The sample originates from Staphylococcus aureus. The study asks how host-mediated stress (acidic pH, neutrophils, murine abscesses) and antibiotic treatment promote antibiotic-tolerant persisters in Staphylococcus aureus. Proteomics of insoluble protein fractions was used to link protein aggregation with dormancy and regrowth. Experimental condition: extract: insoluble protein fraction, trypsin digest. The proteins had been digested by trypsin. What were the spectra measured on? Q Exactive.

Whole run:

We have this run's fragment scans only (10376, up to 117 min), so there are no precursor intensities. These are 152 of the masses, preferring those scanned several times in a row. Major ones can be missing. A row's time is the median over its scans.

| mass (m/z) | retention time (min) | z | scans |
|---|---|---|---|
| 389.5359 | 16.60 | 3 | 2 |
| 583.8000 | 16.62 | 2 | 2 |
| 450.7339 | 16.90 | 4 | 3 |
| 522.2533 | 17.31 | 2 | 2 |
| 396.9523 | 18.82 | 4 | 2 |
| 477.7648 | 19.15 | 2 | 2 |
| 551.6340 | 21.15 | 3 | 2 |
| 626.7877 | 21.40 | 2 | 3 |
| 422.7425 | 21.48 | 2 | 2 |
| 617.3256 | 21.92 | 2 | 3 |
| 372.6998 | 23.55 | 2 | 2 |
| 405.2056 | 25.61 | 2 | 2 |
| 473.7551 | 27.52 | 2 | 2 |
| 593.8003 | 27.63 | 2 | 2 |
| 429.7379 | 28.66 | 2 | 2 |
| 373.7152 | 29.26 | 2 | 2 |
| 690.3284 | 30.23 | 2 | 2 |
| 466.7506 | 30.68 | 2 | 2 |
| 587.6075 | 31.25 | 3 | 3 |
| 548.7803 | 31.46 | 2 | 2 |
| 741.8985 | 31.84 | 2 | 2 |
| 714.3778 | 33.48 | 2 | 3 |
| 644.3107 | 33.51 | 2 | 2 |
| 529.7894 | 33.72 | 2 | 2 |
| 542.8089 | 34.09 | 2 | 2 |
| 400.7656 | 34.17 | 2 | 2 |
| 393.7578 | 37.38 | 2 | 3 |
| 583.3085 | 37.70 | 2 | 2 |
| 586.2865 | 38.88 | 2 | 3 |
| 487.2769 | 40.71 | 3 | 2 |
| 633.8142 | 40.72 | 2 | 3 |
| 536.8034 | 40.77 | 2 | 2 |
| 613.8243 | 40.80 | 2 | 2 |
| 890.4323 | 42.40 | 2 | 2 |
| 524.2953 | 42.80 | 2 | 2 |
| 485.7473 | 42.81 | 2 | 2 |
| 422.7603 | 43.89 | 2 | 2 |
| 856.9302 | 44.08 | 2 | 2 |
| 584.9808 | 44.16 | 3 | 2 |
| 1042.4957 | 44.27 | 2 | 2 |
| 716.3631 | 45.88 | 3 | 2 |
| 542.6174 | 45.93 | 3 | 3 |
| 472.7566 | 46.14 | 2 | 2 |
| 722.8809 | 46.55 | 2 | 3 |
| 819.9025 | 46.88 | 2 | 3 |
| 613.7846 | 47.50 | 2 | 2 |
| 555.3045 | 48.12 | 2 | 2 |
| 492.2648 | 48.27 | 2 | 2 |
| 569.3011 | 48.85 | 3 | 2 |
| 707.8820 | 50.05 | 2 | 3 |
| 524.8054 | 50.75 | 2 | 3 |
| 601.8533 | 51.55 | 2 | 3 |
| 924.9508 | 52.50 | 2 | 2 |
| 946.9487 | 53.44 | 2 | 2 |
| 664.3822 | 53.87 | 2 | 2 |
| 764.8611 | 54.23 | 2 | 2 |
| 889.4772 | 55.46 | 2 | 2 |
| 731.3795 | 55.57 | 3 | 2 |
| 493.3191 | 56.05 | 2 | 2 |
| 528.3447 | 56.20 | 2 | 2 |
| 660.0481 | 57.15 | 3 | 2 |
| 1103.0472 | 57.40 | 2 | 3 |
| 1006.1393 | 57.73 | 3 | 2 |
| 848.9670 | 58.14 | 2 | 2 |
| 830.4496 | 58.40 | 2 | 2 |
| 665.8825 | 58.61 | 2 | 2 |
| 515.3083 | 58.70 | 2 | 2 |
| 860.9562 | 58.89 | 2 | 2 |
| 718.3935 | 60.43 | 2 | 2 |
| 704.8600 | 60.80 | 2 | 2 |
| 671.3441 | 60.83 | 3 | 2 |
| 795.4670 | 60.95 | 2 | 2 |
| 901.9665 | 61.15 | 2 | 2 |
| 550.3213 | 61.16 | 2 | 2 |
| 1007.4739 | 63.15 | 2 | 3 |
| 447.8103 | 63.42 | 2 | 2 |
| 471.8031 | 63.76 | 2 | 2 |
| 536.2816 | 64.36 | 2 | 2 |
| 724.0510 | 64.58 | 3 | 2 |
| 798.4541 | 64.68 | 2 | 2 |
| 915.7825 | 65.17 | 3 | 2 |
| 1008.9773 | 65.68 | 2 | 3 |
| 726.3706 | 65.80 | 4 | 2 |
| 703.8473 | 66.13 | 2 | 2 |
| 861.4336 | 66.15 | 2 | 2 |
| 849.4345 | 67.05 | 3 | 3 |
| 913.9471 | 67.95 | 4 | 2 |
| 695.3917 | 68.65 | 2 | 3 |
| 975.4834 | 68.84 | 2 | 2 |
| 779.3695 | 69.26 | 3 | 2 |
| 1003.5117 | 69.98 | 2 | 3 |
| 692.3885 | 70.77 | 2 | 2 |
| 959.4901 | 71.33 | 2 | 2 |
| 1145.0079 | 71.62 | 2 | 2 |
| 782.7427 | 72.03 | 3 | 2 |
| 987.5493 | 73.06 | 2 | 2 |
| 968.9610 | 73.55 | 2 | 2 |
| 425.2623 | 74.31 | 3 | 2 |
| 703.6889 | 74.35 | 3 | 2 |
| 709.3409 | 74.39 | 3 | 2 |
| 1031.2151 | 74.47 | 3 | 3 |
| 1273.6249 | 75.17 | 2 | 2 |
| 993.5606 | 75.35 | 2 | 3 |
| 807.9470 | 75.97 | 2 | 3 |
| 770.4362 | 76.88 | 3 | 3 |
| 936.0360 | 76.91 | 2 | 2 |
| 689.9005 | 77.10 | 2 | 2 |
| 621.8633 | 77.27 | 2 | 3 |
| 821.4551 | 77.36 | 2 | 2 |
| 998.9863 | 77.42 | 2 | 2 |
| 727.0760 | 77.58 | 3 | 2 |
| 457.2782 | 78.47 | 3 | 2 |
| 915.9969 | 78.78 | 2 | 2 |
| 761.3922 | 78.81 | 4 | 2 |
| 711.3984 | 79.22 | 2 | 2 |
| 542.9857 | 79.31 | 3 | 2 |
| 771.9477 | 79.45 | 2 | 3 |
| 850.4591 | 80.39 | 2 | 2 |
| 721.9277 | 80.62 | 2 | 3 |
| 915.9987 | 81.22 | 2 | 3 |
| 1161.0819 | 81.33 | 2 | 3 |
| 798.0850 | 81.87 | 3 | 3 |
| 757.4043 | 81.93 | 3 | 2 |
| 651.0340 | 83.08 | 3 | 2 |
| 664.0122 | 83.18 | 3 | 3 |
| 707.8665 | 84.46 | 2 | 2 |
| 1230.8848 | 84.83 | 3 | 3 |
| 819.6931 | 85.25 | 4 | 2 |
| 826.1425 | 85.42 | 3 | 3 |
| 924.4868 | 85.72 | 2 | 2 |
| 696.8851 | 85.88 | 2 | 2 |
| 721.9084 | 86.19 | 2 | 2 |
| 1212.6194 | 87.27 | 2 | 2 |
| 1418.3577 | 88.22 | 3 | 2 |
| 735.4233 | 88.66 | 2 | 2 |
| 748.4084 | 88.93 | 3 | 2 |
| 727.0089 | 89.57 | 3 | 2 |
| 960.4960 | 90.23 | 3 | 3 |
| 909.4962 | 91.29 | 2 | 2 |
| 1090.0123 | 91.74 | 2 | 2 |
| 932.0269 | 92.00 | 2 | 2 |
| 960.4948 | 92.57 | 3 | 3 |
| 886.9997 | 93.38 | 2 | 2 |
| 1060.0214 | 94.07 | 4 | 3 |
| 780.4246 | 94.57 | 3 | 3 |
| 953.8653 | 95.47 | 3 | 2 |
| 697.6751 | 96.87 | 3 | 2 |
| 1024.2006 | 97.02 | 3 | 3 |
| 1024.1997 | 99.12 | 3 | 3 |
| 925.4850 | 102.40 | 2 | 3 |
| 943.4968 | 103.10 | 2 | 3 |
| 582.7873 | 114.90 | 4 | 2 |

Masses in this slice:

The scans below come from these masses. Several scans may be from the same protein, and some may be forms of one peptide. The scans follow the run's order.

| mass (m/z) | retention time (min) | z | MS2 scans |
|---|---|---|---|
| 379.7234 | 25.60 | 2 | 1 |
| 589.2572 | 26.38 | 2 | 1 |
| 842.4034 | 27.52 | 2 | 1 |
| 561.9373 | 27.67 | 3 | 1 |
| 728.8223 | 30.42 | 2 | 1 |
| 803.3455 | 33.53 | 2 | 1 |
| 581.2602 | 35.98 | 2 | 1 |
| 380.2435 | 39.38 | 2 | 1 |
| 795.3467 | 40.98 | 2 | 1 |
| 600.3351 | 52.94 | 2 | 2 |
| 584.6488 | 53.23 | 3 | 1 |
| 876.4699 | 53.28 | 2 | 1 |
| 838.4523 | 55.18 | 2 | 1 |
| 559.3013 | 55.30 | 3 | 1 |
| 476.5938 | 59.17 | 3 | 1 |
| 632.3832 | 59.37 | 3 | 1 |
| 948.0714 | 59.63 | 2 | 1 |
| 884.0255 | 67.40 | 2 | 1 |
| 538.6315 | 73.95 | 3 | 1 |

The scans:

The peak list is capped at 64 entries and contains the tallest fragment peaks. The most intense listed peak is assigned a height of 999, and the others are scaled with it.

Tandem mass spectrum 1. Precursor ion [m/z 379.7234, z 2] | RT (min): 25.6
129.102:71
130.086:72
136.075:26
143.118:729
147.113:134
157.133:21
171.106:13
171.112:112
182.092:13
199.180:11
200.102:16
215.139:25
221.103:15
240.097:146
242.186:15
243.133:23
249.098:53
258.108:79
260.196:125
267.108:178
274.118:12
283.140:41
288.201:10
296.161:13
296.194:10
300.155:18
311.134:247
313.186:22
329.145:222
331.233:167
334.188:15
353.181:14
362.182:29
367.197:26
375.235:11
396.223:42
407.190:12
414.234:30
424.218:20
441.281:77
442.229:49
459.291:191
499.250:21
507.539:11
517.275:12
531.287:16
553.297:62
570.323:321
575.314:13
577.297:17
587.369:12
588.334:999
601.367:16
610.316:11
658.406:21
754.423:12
What each peak is: 147.113 -> y1; 260.196 -> y2; 331.233 -> y3; 459.291 -> y4; 588.334 -> y5; 171.112 -> b2; 300.155 -> b3; 499.250 -> b5; 129.102 -> y1-H2O; 130.086 -> y1-NH3; 242.186 -> y2-H2O; 441.281 -> y4-H2O; 570.323 -> y5-H2O; 143.118 -> a2; 200.102 -> int. QA; 215.139 -> int. LE-CO; 240.097 -> int. EQ-H2O; 243.133 -> int. LE; 258.108 -> int. EQ; 311.134 -> int. EQA-H2O; 313.186 -> int. QAI; 329.145 -> int. EQA; 442.229 -> int. LEQA
Assignment: GLEQAIK
Chance of being right: 0.99
Not ruled out: nothing close

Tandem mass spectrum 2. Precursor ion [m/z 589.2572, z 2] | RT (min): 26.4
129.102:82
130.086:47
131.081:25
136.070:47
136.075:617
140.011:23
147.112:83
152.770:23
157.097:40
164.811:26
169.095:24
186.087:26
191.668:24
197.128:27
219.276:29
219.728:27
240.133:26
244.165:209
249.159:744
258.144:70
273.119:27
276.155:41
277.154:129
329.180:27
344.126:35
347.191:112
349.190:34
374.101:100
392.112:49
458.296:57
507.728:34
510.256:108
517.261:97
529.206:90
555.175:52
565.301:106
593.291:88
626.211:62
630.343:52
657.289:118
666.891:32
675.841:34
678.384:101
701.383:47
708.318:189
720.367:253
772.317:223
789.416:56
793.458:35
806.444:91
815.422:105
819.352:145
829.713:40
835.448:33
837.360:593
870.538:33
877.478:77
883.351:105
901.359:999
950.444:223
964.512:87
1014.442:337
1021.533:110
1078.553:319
What each peak is: 147.112 -> y1; 276.155 -> y2; 347.191 -> y3; 510.256 -> y4; 657.289 -> y5; 772.317 -> y6; 901.359 -> y7; 1014.442 -> y8; 507.728 -> y8++; 277.154 -> b2; 129.102 -> y1-H2O; 130.086 -> y1-NH3; 258.144 -> y2-H2O; 329.180 -> y3-H2O; 593.291 -> y5-CH4SO; 708.318 -> y6-CH4SO; 837.360 -> y7-CH4SO; 883.351 -> y7-H2O; 950.444 -> y8-CH4SO; 249.159 -> a2; 374.101 -> int. EDM(ox)-H2O; 392.112 -> int. EDM(ox); 555.175 -> int. EDM(ox)Y; 136.075 -> imm Y
Assignment: YLEDM(ox)YAEK
Chance of being right: 0.99
Not ruled out: nothing close

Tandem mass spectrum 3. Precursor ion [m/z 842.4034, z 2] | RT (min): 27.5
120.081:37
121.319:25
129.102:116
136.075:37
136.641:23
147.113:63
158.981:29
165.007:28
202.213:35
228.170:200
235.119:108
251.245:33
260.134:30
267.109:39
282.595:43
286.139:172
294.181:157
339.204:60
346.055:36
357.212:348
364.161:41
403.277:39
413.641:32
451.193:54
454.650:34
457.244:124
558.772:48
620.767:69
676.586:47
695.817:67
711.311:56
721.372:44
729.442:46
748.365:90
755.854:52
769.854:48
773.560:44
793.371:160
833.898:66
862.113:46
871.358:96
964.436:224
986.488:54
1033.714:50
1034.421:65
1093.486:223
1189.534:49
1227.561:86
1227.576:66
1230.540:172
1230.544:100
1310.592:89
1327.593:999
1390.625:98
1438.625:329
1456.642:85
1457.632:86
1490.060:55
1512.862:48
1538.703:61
What each peak is: 147.113 -> y1; 294.181 -> y2; 457.244 -> y3; 748.365 -> y5; 964.436 -> y7; 1093.486 -> y8; 1230.544 -> y9; 1327.593 -> y10; 1456.642 -> y11; 228.170 -> b2; 357.212 -> b3; 1227.561 -> b10; 1390.625 -> b11; 695.817 -> b11++; 129.102 -> y1-H2O; 1438.625 -> y11-H2O; 339.204 -> b3-H2O; 235.119 -> int. PH; 267.109 -> int. HE; 364.161 -> int. EPH; 451.193 -> int. PHES; 120.081 -> imm F; 136.075 -> imm Y
Assignment: VKEPHESEYQYFK
Chance of being right: 0.99
Not ruled out: nothing close

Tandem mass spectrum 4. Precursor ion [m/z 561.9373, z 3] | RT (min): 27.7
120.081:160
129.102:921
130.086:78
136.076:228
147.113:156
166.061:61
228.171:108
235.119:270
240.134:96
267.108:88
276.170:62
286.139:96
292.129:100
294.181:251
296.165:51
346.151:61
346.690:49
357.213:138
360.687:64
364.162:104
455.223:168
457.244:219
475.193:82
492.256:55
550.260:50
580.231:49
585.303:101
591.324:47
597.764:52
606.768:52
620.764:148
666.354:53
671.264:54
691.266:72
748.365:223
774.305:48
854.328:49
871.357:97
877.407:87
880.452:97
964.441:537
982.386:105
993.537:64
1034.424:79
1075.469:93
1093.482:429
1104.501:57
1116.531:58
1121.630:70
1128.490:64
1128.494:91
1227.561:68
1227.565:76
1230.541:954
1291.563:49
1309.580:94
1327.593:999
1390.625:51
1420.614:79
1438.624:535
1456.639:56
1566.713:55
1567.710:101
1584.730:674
Same neutral mass as scan 3, in a different charge state and at about the same time. The peaks in common include that scan's y2, y3, y5, y7, y8, y9, y10 and y11.
What each peak is: 147.113 -> y1; 294.181 -> y2; 457.244 -> y3; 585.303 -> y4; 748.365 -> y5; 877.407 -> y6; 964.441 -> y7; 1093.482 -> y8; 1230.541 -> y9; 1327.593 -> y10; 1456.639 -> y11; 1584.730 -> y12; 228.171 -> b2; 357.213 -> b3; 591.324 -> b5; 296.165 -> b5++; 360.687 -> b6++; 550.260 -> b9++; 1227.565 -> b10; 1390.625 -> b11; 129.102 -> y1-H2O; 130.086 -> y1-NH3; 276.170 -> y2-H2O; 1075.469 -> y8-H2O; 606.768 -> y9-H2O++; 1309.580 -> y10-H2O; 1438.624 -> y11-H2O; 1566.713 -> y12-H2O; 1567.710 -> y12-NH3; 235.119 -> int. PH; 267.108 -> int. HE; 292.129 -> int. YQ; 346.151 -> int. EPH-H2O; 364.162 -> int. EPH; 492.256 -> int. KEPH; 580.231 -> int. PHESE; 120.081 -> imm F; 136.076 -> imm Y
Assignment: VKEPHESEYQYFK
Chance of being right: 0.99
Not ruled out: nothing close

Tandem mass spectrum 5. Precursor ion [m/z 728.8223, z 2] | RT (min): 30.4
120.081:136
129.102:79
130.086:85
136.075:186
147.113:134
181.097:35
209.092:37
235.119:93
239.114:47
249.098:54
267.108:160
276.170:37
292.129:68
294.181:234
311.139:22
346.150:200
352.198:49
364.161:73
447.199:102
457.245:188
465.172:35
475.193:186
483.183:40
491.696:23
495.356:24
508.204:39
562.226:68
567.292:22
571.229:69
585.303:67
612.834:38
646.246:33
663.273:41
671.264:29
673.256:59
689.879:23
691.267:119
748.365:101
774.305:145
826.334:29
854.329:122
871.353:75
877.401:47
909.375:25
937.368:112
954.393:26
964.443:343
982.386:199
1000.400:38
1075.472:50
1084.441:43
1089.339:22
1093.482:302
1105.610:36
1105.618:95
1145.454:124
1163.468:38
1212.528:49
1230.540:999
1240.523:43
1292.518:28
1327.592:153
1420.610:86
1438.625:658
Compared with scan 4, this peptide measures about 227.16 Da lighter. Recurring here: that scan's y3, y4, y5, y6, y7, y8, y9 and y10. Moved by the same mass: that scan's b5 to 364.161 (b3 here), b10 to 1000.400 (b8 here), b11 to 1163.468 (b9 here).
What each peak is: 147.113 -> y1; 294.181 -> y2; 457.245 -> y3; 585.303 -> y4; 748.365 -> y5; 877.401 -> y6; 964.443 -> y7; 1093.482 -> y8; 1230.540 -> y9; 1327.592 -> y10; 364.161 -> b3; 1000.400 -> b8; 1163.468 -> b9; 129.102 -> y1-H2O; 130.086 -> y1-NH3; 276.170 -> y2-H2O; 567.292 -> y4-H2O; 1075.472 -> y8-H2O; 1212.528 -> y9-H2O; 209.092 -> b2-H2O; 346.150 -> b3-H2O; 475.193 -> b4-H2O; 562.226 -> b5-H2O; 691.267 -> b6-H2O; 854.329 -> b7-H2O; 982.386 -> b8-H2O; 491.696 -> b8-H2O++; 1145.454 -> b9-H2O; 1292.518 -> b10-H2O; 235.119 -> int. PH; 239.114 -> int. HE-CO; 249.098 -> int. HE-H2O; 267.108 -> int. HE; 292.129 -> int. YQ; 311.139 -> int. YF; 483.183 -> int. HESE; 508.204 -> int. SEYQ; 120.081 -> imm F; 136.075 -> imm Y
Assignment: EPHESEYQYFK
Chance of being right: 0.99
Not ruled out: nothing close

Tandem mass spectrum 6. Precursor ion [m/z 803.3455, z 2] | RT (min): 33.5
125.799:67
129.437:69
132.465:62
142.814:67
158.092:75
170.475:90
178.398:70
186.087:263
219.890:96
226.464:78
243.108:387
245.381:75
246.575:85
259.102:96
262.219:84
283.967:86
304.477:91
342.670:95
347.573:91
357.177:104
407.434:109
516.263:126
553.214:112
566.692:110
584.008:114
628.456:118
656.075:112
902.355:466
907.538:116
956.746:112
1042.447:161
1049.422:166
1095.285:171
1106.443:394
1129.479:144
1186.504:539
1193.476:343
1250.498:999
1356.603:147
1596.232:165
What each peak is: 902.355 -> y7; 1049.422 -> y8; 1106.443 -> y9; 1193.476 -> y10; 1250.498 -> y11; 186.087 -> b2; 243.108 -> b3; 1042.447 -> y9-CH4SO; 1129.479 -> y10-CH4SO; 1186.504 -> y11-CH4SO; 1356.603 -> y13-CH4SO; 158.092 -> a2
Assignment: NAGIGSGFSNDM(ox)YEK
Chance of being right: 0.99
Not ruled out: nothing close

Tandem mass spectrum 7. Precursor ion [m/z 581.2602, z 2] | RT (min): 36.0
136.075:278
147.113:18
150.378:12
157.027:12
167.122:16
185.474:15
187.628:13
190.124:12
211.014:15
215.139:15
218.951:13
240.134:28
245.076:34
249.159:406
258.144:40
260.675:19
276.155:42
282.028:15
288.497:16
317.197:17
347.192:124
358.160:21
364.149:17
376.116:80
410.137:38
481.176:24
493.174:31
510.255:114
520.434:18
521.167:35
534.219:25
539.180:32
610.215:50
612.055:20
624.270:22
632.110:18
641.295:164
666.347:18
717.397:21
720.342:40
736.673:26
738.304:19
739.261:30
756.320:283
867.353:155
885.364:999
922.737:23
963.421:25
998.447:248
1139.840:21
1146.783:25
Against scan 2, the neutral mass is about 15.99 Da lighter. The peaks in common include scan 2's y1, y2, y3 and y4. Shifted by that mass: that scan's y5 to 641.295, y6 to 756.320, y7 to 885.364, y8 to 998.447.
What each peak is: 147.113 -> y1; 276.155 -> y2; 347.192 -> y3; 510.255 -> y4; 641.295 -> y5; 756.320 -> y6; 885.364 -> y7; 998.447 -> y8; 258.144 -> y2-H2O; 624.270 -> y5-NH3; 738.304 -> y6-H2O; 867.353 -> y7-H2O; 249.159 -> a2; 245.076 -> int. ED; 358.160 -> int. LED; 364.149 -> int. YAE; 376.116 -> int. EDM; 410.137 -> int. DMY; 481.176 -> int. DMYA; 539.180 -> int. EDMY; 136.075 -> imm Y
Assignment: YLEDMYAEK
Chance of being right: 0.99
Not ruled out: nothing close

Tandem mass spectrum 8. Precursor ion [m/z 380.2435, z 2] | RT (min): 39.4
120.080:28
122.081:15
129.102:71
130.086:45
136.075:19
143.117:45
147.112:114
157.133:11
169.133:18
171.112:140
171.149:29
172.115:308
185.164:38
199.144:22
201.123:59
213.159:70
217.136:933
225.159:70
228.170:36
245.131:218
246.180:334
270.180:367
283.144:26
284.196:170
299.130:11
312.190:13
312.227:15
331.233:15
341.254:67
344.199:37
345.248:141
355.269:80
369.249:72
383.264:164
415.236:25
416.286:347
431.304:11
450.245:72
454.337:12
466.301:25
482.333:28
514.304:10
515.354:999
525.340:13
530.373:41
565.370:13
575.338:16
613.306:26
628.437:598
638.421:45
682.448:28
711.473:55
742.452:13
What each peak is: 147.112 -> y1; 246.180 -> y2; 345.248 -> y3; 416.286 -> y4; 515.354 -> y5; 628.437 -> y6; 245.131 -> b2; 344.199 -> b3; 415.236 -> b4; 514.304 -> b5; 129.102 -> y1-H2O; 130.086 -> y1-NH3; 228.170 -> y2-H2O; 217.136 -> a2; 143.117 -> int. VA-CO; 171.112 -> int. VA; 171.149 -> int. VV-CO; 185.164 -> int. LV-CO; 199.144 -> int. VV; 213.159 -> int. LV; 270.180 -> int. VAV; 284.196 -> int. LVA; 369.249 -> int. VAVV; 383.264 -> int. LVAV
Assignment: MLVAVVK
Chance of being right: 0.99
Not ruled out: nothing close

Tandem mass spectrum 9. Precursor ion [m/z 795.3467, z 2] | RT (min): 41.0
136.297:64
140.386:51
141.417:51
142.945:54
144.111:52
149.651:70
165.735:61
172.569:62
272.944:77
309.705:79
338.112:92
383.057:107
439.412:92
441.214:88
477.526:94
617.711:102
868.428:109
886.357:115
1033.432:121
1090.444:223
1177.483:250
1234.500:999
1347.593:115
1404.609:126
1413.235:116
Relative to scan 6, the neutral mass is about 16.00 Da lighter. Moved by the same mass: that scan's y7 to 886.357, y8 to 1033.432, y9 to 1090.444, y10 to 1177.483, y11 to 1234.500.
What each peak is: 886.357 -> y7; 1033.432 -> y8; 1090.444 -> y9; 1177.483 -> y10; 1234.500 -> y11; 1347.593 -> y12; 1404.609 -> y13
Assignment: NAGIGSGFSNDMYEK
Chance of being right: 0.99
Not ruled out: nothing close

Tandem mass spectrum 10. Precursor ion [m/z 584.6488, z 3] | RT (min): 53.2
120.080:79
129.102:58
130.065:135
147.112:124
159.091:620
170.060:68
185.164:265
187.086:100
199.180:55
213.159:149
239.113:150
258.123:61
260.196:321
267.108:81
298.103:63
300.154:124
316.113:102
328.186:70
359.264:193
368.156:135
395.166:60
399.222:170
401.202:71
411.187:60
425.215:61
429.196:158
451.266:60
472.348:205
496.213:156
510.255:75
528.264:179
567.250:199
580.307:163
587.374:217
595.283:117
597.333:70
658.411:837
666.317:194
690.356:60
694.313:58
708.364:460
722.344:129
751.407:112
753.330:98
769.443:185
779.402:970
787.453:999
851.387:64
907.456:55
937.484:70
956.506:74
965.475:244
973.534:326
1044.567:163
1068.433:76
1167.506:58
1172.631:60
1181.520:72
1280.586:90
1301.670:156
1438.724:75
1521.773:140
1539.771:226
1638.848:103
What each peak is: 147.112 -> y1; 260.196 -> y2; 359.264 -> y3; 472.348 -> y4; 587.374 -> y5; 658.411 -> y6; 787.453 -> y7; 973.534 -> y8; 1044.567 -> y9; 1172.631 -> y10; 1301.670 -> y11; 1438.724 -> y12; 1539.771 -> y13; 1638.848 -> y14; 213.159 -> b2; 451.266 -> b4; 580.307 -> b5; 708.364 -> b6; 779.402 -> b7; 965.475 -> b8; 1280.586 -> b11; 129.102 -> y1-H2O; 769.443 -> y7-H2O; 956.506 -> y8-NH3; 1521.773 -> y13-H2O; 690.356 -> b6-H2O; 185.164 -> a2; 751.407 -> a7; 937.484 -> a8; 239.113 -> int. TH; 258.123 -> int. AW; 267.108 -> int. HE; 298.103 -> int. EAD-H2O; 300.154 -> int. ADL; 316.113 -> int. EAD; 328.186 -> int. DLV; 368.156 -> int. THE; 395.166 -> int. HEQ; 399.222 -> int. ADLV; 429.196 -> int. EADL; 496.213 -> int. THEQ; 159.091 -> imm W
Assignment: IVTHEQAWEADLVIK
Chance of being right: 0.99
Not ruled out: nothing close

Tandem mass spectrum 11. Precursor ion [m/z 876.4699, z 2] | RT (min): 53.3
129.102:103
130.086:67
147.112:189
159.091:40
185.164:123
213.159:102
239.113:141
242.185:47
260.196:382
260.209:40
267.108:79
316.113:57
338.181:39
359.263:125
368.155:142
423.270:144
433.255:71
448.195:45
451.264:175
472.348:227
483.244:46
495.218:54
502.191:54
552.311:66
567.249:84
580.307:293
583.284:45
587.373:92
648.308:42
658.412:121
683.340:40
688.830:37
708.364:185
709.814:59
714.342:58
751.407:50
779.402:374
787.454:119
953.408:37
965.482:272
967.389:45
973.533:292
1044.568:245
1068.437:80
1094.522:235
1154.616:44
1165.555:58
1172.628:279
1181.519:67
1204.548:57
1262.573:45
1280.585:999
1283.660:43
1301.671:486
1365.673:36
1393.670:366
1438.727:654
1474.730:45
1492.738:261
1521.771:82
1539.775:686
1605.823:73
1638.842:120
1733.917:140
Same neutral mass as scan 10, at another charge and at about the same time. The peaks in common include that scan's y7, y8, y9, y10, y11, y12, y13 and y14.
What each peak is: 147.112 -> y1; 260.196 -> y2; 359.263 -> y3; 472.348 -> y4; 587.373 -> y5; 658.412 -> y6; 787.454 -> y7; 973.533 -> y8; 1044.568 -> y9; 1172.628 -> y10; 1301.671 -> y11; 1438.727 -> y12; 1539.775 -> y13; 1638.842 -> y14; 213.159 -> b2; 451.264 -> b4; 580.307 -> b5; 708.364 -> b6; 779.402 -> b7; 965.482 -> b8; 483.244 -> b8++; 1094.522 -> b9; 1165.555 -> b10; 583.284 -> b10++; 1280.585 -> b11; 1393.670 -> b12; 1492.738 -> b13; 1605.823 -> b14; 129.102 -> y1-H2O; 130.086 -> y1-NH3; 242.185 -> y2-H2O; 1154.616 -> y10-H2O; 1283.660 -> y11-H2O; 1521.771 -> y13-H2O; 433.255 -> b4-H2O; 1262.573 -> b11-H2O; 688.830 -> b12-NH3++; 1474.730 -> b13-H2O; 185.164 -> a2; 423.270 -> a4; 552.311 -> a5; 751.407 -> a7; 1365.673 -> a12; 239.113 -> int. TH; 267.108 -> int. HE; 316.113 -> int. EAD; 338.181 -> int. VTH; 368.155 -> int. THE; 502.191 -> int. WEAD; 159.091 -> imm W
Assignment: IVTHEQAWEADLVIK
Chance of being right: 0.99
Not ruled out: nothing close

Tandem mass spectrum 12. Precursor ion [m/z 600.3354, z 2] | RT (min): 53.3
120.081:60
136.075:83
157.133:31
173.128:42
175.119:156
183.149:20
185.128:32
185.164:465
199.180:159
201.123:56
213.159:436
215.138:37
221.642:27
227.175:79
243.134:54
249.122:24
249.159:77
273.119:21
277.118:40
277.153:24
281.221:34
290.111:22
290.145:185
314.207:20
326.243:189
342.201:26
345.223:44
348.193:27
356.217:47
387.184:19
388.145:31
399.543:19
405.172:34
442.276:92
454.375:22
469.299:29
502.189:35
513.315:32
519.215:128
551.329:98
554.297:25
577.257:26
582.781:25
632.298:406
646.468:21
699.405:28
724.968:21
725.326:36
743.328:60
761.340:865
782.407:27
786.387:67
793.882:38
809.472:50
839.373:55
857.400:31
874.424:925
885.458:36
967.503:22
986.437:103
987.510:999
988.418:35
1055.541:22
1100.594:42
What each peak is: 175.119 -> y1; 290.145 -> y2; 405.172 -> y3; 519.215 -> y4; 632.298 -> y5; 761.340 -> y6; 874.424 -> y7; 987.510 -> y8; 1100.594 -> y9; 213.159 -> b2; 326.243 -> b3; 273.119 -> y2-NH3; 388.145 -> y3-NH3; 502.189 -> y4-NH3; 743.328 -> y6-H2O; 857.400 -> y7-NH3; 185.164 -> a2; 199.180 -> int. II-CO; 215.138 -> int. IE-CO; 227.175 -> int. II; 243.134 -> int. IE; 356.217 -> int. IIE; 469.299 -> int. IIIE
Assignment: VIIIELNDDR
Chance of being right: 0.99
Not ruled out: nothing close

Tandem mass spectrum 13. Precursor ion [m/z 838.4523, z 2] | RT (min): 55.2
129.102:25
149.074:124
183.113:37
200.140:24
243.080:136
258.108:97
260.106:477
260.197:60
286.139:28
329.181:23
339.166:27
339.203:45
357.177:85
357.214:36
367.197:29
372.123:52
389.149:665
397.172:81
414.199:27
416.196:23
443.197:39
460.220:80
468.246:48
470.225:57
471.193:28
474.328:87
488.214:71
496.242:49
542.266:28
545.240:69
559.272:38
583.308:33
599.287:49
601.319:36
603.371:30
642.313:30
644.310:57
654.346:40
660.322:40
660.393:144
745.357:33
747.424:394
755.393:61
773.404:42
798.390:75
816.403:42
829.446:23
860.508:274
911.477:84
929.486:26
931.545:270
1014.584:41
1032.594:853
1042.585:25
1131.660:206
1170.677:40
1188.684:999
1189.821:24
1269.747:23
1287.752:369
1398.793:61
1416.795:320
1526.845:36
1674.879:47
What each peak is: 260.197 -> y2; 474.328 -> y4; 603.371 -> y5; 660.393 -> y6; 747.424 -> y7; 860.508 -> y8; 931.545 -> y9; 1032.594 -> y10; 1131.660 -> y11; 1188.684 -> y12; 1287.752 -> y13; 1416.795 -> y14; 260.106 -> b2; 389.149 -> b3; 488.214 -> b4; 545.240 -> b5; 644.310 -> b6; 745.357 -> b7; 129.102 -> y1-H2O; 1014.584 -> y10-H2O; 1170.677 -> y12-H2O; 1269.747 -> y13-H2O; 1398.793 -> y14-H2O; 1526.845 -> y15-H2O; 243.080 -> b2-NH3; 372.123 -> b3-NH3; 471.193 -> b4-NH3; 460.220 -> a4; 829.446 -> precursor-H2O++; 258.108 -> int. QE; 286.139 -> int. EVG; 329.181 -> int. GVTA; 339.166 -> int. QEV-H2O; 357.177 -> int. QEV; 357.214 -> int. VGVT; 414.199 -> int. QEVG
Assignment: MQEVGVTAISGETIIK
Chance of being right: 0.99
Not ruled out: nothing close

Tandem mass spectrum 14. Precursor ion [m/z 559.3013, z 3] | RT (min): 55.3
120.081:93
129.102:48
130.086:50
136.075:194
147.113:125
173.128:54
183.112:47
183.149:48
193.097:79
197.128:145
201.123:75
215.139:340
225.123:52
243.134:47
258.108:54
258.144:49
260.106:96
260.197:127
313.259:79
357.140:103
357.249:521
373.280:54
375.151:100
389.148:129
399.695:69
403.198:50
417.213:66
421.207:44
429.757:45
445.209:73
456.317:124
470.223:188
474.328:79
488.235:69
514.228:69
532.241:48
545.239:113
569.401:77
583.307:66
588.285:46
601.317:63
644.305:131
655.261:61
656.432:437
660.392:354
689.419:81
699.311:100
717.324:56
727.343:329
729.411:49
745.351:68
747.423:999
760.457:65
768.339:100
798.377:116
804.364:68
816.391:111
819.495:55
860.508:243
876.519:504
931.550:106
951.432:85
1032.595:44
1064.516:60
The same neutral mass as scan 13, in a different charge state and at about the same time. The peaks in common include that scan's b7, y2, y4, y6, y7, y8, y9 and y10.
What each peak is: 147.113 -> y1; 260.197 -> y2; 373.280 -> y3; 474.328 -> y4; 660.392 -> y6; 747.423 -> y7; 860.508 -> y8; 931.550 -> y9; 1032.595 -> y10; 260.106 -> b2; 389.148 -> b3; 545.239 -> b5; 644.305 -> b6; 745.351 -> b7; 816.391 -> b8; 129.102 -> y1-H2O; 130.086 -> y1-NH3; 456.317 -> y4-H2O; 729.411 -> y7-H2O; 727.343 -> b7-H2O; 798.377 -> b8-H2O; 173.128 -> int. VT-CO; 183.112 -> int. VT-H2O; 197.128 -> int. TI-H2O; 201.123 -> int. VT; 215.139 -> int. TI; 258.108 -> int. QE; 258.144 -> int. GVT; 375.151 -> int. SGET
Assignment: MQEVGVTAISGETIIK
Chance of being right: 0.99
Not ruled out: nothing close
Probable co-eluting peptide: EIGYSIVPLK [z=2] - 243.134 -> b2; 357.249 -> y3; 569.401 -> y5; 656.432 -> y6; 819.495 -> y7; 876.519 -> y8

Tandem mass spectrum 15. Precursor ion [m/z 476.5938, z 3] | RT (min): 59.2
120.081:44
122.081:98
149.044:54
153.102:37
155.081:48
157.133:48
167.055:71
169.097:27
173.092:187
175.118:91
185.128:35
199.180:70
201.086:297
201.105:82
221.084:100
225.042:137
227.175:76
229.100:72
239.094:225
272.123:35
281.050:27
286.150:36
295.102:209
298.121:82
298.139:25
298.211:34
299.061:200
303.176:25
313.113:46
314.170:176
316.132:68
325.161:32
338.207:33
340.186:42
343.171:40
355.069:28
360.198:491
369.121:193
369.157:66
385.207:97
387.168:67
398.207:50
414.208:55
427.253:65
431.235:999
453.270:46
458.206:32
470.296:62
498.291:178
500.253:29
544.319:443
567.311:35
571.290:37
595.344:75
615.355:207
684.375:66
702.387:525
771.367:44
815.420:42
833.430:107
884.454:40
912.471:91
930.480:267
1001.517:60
What each peak is: 175.118 -> y1; 303.176 -> y2; 360.198 -> y3; 431.235 -> y4; 544.319 -> y5; 615.355 -> y6; 702.387 -> y7; 833.430 -> y8; 930.480 -> y9; 1001.517 -> y10; 201.086 -> b2; 314.170 -> b3; 427.253 -> b4; 498.291 -> b5; 595.344 -> b6; 884.454 -> b9; 286.150 -> y2-NH3; 343.171 -> y3-NH3; 414.208 -> y4-NH3; 684.375 -> y7-H2O; 815.420 -> y8-H2O; 912.471 -> y9-H2O; 173.092 -> a2; 470.296 -> a5; 157.133 -> int. LA-CO; 169.097 -> int. AP; 185.128 -> int. LA; 199.180 -> int. LL-CO; 201.105 -> int. PM-CO; 227.175 -> int. LL; 229.100 -> int. PM; 298.121 -> int. PMS-H2O; 298.211 -> int. LLA; 316.132 -> int. PMS; 387.168 -> int. APMS; 500.253 -> int. PMSAI; 571.290 -> int. PMSAIA
Assignment: AELLAPMSAIAGQR
Chance of being right: 0.99
Not ruled out: nothing close

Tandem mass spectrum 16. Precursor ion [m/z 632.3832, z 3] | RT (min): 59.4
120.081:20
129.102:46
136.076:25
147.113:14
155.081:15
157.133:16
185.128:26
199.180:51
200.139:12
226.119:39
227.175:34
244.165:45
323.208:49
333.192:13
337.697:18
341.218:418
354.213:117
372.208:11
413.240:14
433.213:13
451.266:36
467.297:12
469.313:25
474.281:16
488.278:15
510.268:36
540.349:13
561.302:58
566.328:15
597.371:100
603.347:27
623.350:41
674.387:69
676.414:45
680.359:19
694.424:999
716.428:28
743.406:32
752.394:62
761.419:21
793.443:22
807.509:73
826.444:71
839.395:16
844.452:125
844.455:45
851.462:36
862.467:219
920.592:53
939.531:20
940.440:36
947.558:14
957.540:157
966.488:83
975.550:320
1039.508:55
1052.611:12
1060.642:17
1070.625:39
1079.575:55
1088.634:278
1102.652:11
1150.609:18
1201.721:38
What each peak is: 147.113 -> y1; 244.165 -> y2; 341.218 -> y3; 469.313 -> y4; 540.349 -> y5; 597.371 -> y6; 694.424 -> y7; 807.509 -> y8; 920.592 -> y9; 200.139 -> b2; 561.302 -> b5; 674.387 -> b6; 337.697 -> b6++; 761.419 -> b7; 862.467 -> b8; 975.550 -> b9; 488.278 -> b9++; 1088.634 -> b10; 1201.721 -> b11; 129.102 -> y1-H2O; 323.208 -> y3-H2O; 743.406 -> b7-H2O; 372.208 -> b7-H2O++; 844.455 -> b8-H2O; 957.540 -> b9-H2O; 1070.625 -> b10-H2O; 947.558 -> a9; 1060.642 -> a10; 155.081 -> int. PG; 199.180 -> int. IL-CO; 226.119 -> int. PGA; 227.175 -> int. IL; 354.213 -> int. PGAK; 451.266 -> int. PGAKP; 120.081 -> imm F
Assignment: KADVFISTILIPGAKPPK
Chance of being right: 0.99
Not ruled out: nothing close

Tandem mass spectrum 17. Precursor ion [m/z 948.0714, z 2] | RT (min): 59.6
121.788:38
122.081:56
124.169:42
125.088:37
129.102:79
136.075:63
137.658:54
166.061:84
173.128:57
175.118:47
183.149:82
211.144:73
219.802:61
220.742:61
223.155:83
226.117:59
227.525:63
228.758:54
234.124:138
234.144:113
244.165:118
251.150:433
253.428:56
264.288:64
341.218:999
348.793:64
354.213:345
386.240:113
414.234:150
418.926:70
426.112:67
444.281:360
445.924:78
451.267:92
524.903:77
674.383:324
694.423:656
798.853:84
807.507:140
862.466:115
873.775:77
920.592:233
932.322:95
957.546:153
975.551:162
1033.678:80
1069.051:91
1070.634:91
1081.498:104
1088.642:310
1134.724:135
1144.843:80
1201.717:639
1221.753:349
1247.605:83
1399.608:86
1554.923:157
The same neutral mass as scan 16, at another charge and at about the same time. Shared peaks include scan 16's b9, b10, b11, y2, y3, y7, y8 and y9.
What each peak is: 244.165 -> y2; 341.218 -> y3; 694.423 -> y7; 807.507 -> y8; 920.592 -> y9; 1033.678 -> y10; 1134.724 -> y11; 1221.753 -> y12; 414.234 -> b4; 674.383 -> b6; 862.466 -> b8; 975.551 -> b9; 1088.642 -> b10; 1201.717 -> b11; 1554.923 -> b15; 129.102 -> y1-H2O; 957.546 -> b9-H2O; 386.240 -> a4; 183.149 -> int. IP-CO; 211.144 -> int. IP; 226.117 -> int. PGA; 354.213 -> int. PGAK; 451.267 -> int. PGAKP
Assignment: KADVFISTILIPGAKPPK
Chance of being right: 0.99
Not ruled out: nothing close

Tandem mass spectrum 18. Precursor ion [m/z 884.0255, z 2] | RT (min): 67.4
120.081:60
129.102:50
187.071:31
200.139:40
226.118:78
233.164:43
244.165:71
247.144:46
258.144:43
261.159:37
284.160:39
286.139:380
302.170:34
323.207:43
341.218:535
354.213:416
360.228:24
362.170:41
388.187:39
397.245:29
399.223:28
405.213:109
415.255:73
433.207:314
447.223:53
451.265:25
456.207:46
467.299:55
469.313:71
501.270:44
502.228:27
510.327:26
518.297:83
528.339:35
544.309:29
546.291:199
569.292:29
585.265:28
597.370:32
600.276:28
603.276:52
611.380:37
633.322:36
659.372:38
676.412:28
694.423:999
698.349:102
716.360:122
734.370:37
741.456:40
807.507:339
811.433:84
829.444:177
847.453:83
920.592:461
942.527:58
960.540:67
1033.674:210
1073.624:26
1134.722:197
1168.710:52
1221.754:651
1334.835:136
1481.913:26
Compared with scan 16, the neutral mass is about 128.09 Da lighter. Shared peaks include scan 16's y2, y3, y4, y6, y7, y8 and y9. Moved by the same mass: scan 16's b5 to 433.207 (b4 here), b6 to 546.291 (b5 here), b7 to 633.322 (b6 here), b8 to 734.370 (b7 here), b9 to 847.453 (b8 here).
What each peak is: 244.165 -> y2; 341.218 -> y3; 469.313 -> y4; 597.370 -> y6; 694.423 -> y7; 807.507 -> y8; 920.592 -> y9; 1033.674 -> y10; 1134.722 -> y11; 1221.754 -> y12; 611.380 -> y12++; 1334.835 -> y13; 1481.913 -> y14; 741.456 -> y14++; 187.071 -> b2; 286.139 -> b3; 433.207 -> b4; 546.291 -> b5; 633.322 -> b6; 734.370 -> b7; 847.453 -> b8; 960.540 -> b9; 1073.624 -> b10; 129.102 -> y1-H2O; 323.207 -> y3-H2O; 716.360 -> b7-H2O; 829.444 -> b8-H2O; 942.527 -> b9-H2O; 258.144 -> a3; 405.213 -> a4; 518.297 -> a5; 200.139 -> int. AK; 226.118 -> int. PGA; 233.164 -> int. FI-CO; 247.144 -> int. VF; 261.159 -> int. FI; 284.160 -> int. IST-H2O; 302.170 -> int. IST; 354.213 -> int. PGAK; 360.228 -> int. VFI; 362.170 -> int. DVF; 415.255 -> int. ISTI; 451.265 -> int. PGAKP; 120.081 -> imm F
Assignment: ADVFISTILIPGAKPPK
Chance of being right: 0.99
Not ruled out: nothing close

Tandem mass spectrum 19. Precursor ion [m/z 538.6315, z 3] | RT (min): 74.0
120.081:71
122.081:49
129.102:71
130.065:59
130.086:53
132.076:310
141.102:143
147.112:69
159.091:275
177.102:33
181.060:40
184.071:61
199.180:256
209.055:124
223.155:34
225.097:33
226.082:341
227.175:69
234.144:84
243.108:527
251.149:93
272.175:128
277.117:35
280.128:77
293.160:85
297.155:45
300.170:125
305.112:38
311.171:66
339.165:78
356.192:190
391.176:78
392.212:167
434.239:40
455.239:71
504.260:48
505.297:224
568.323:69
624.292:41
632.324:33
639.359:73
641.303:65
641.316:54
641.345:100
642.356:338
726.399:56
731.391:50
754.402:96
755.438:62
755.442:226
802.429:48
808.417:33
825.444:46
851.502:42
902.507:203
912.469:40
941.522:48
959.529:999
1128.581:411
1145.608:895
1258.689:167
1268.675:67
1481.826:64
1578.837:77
What each peak is: 147.112 -> y1; 234.144 -> y2; 392.212 -> y4; 505.297 -> y5; 642.356 -> y6; 755.442 -> y7; 902.507 -> y8; 959.529 -> y9; 1145.608 -> y10; 1258.689 -> y11; 243.108 -> b2; 356.192 -> b3; 129.102 -> y1-H2O; 130.086 -> y1-NH3; 941.522 -> y9-H2O; 1128.581 -> y10-NH3; 1481.826 -> y13-H2O; 225.097 -> b2-H2O; 226.082 -> b2-NH3; 339.165 -> b3-NH3; 199.180 -> int. II-CO; 223.155 -> int. LH-CO; 227.175 -> int. II; 251.149 -> int. LH; 272.175 -> int. IW-CO; 300.170 -> int. IW; 391.176 -> int. WGF; 455.239 -> int. GFLH; 504.260 -> int. IWGF; 120.081 -> imm F; 159.091 -> imm W
Assignment: NQIIWGFLHLASSK
Chance of being right: 0.99
Not ruled out: nothing close

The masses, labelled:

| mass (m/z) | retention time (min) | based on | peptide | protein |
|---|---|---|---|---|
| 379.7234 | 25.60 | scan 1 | GLEQAIK | ald1 |
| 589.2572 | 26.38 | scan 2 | YLEDM(ox)YAEK | ald1 |
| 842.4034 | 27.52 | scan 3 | VKEPHESEYQYFK | ald1 |
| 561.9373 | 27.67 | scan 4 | VKEPHESEYQYFK | ald1 |
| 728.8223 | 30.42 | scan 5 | EPHESEYQYFK | ald1 |
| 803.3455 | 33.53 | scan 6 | NAGIGSGFSNDM(ox)YEK | ald1 |
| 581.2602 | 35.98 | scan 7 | YLEDMYAEK | ald1 |
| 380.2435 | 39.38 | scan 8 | MLVAVVK | ald1 |
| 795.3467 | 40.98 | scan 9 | NAGIGSGFSNDMYEK | ald1 |
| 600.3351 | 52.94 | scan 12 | VIIIELNDDR | ald1 |
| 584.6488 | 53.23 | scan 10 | IVTHEQAWEADLVIK | ald1 |
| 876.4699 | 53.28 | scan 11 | IVTHEQAWEADLVIK | ald1 |
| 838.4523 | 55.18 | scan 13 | MQEVGVTAISGETIIK | ald1 |
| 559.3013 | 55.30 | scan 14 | MQEVGVTAISGETIIK | ald1 |
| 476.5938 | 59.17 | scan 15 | AELLAPMSAIAGQR | ald1 |
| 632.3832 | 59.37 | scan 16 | KADVFISTILIPGAKPPK | ald1 |
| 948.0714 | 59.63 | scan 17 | KADVFISTILIPGAKPPK | ald1 |
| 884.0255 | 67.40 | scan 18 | ADVFISTILIPGAKPPK | ald1 |
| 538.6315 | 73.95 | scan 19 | NQIIWGFLHLASSK | ald1 |

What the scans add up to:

- Scans 1, 2, 3, 4, 5, 6, 7, 8, 9, 10, 11, 12, 13, 14, 15, 16, 17, 18 and 19: 13 peptides of Alanine dehydrogenase 1 (ald1, P63478). These scans cover residues 1-7, 38-52, 57-84, 86-99, 105-120, 124-137, 194-203, 206-214, 232-249 and 329-335 of its 372 residues.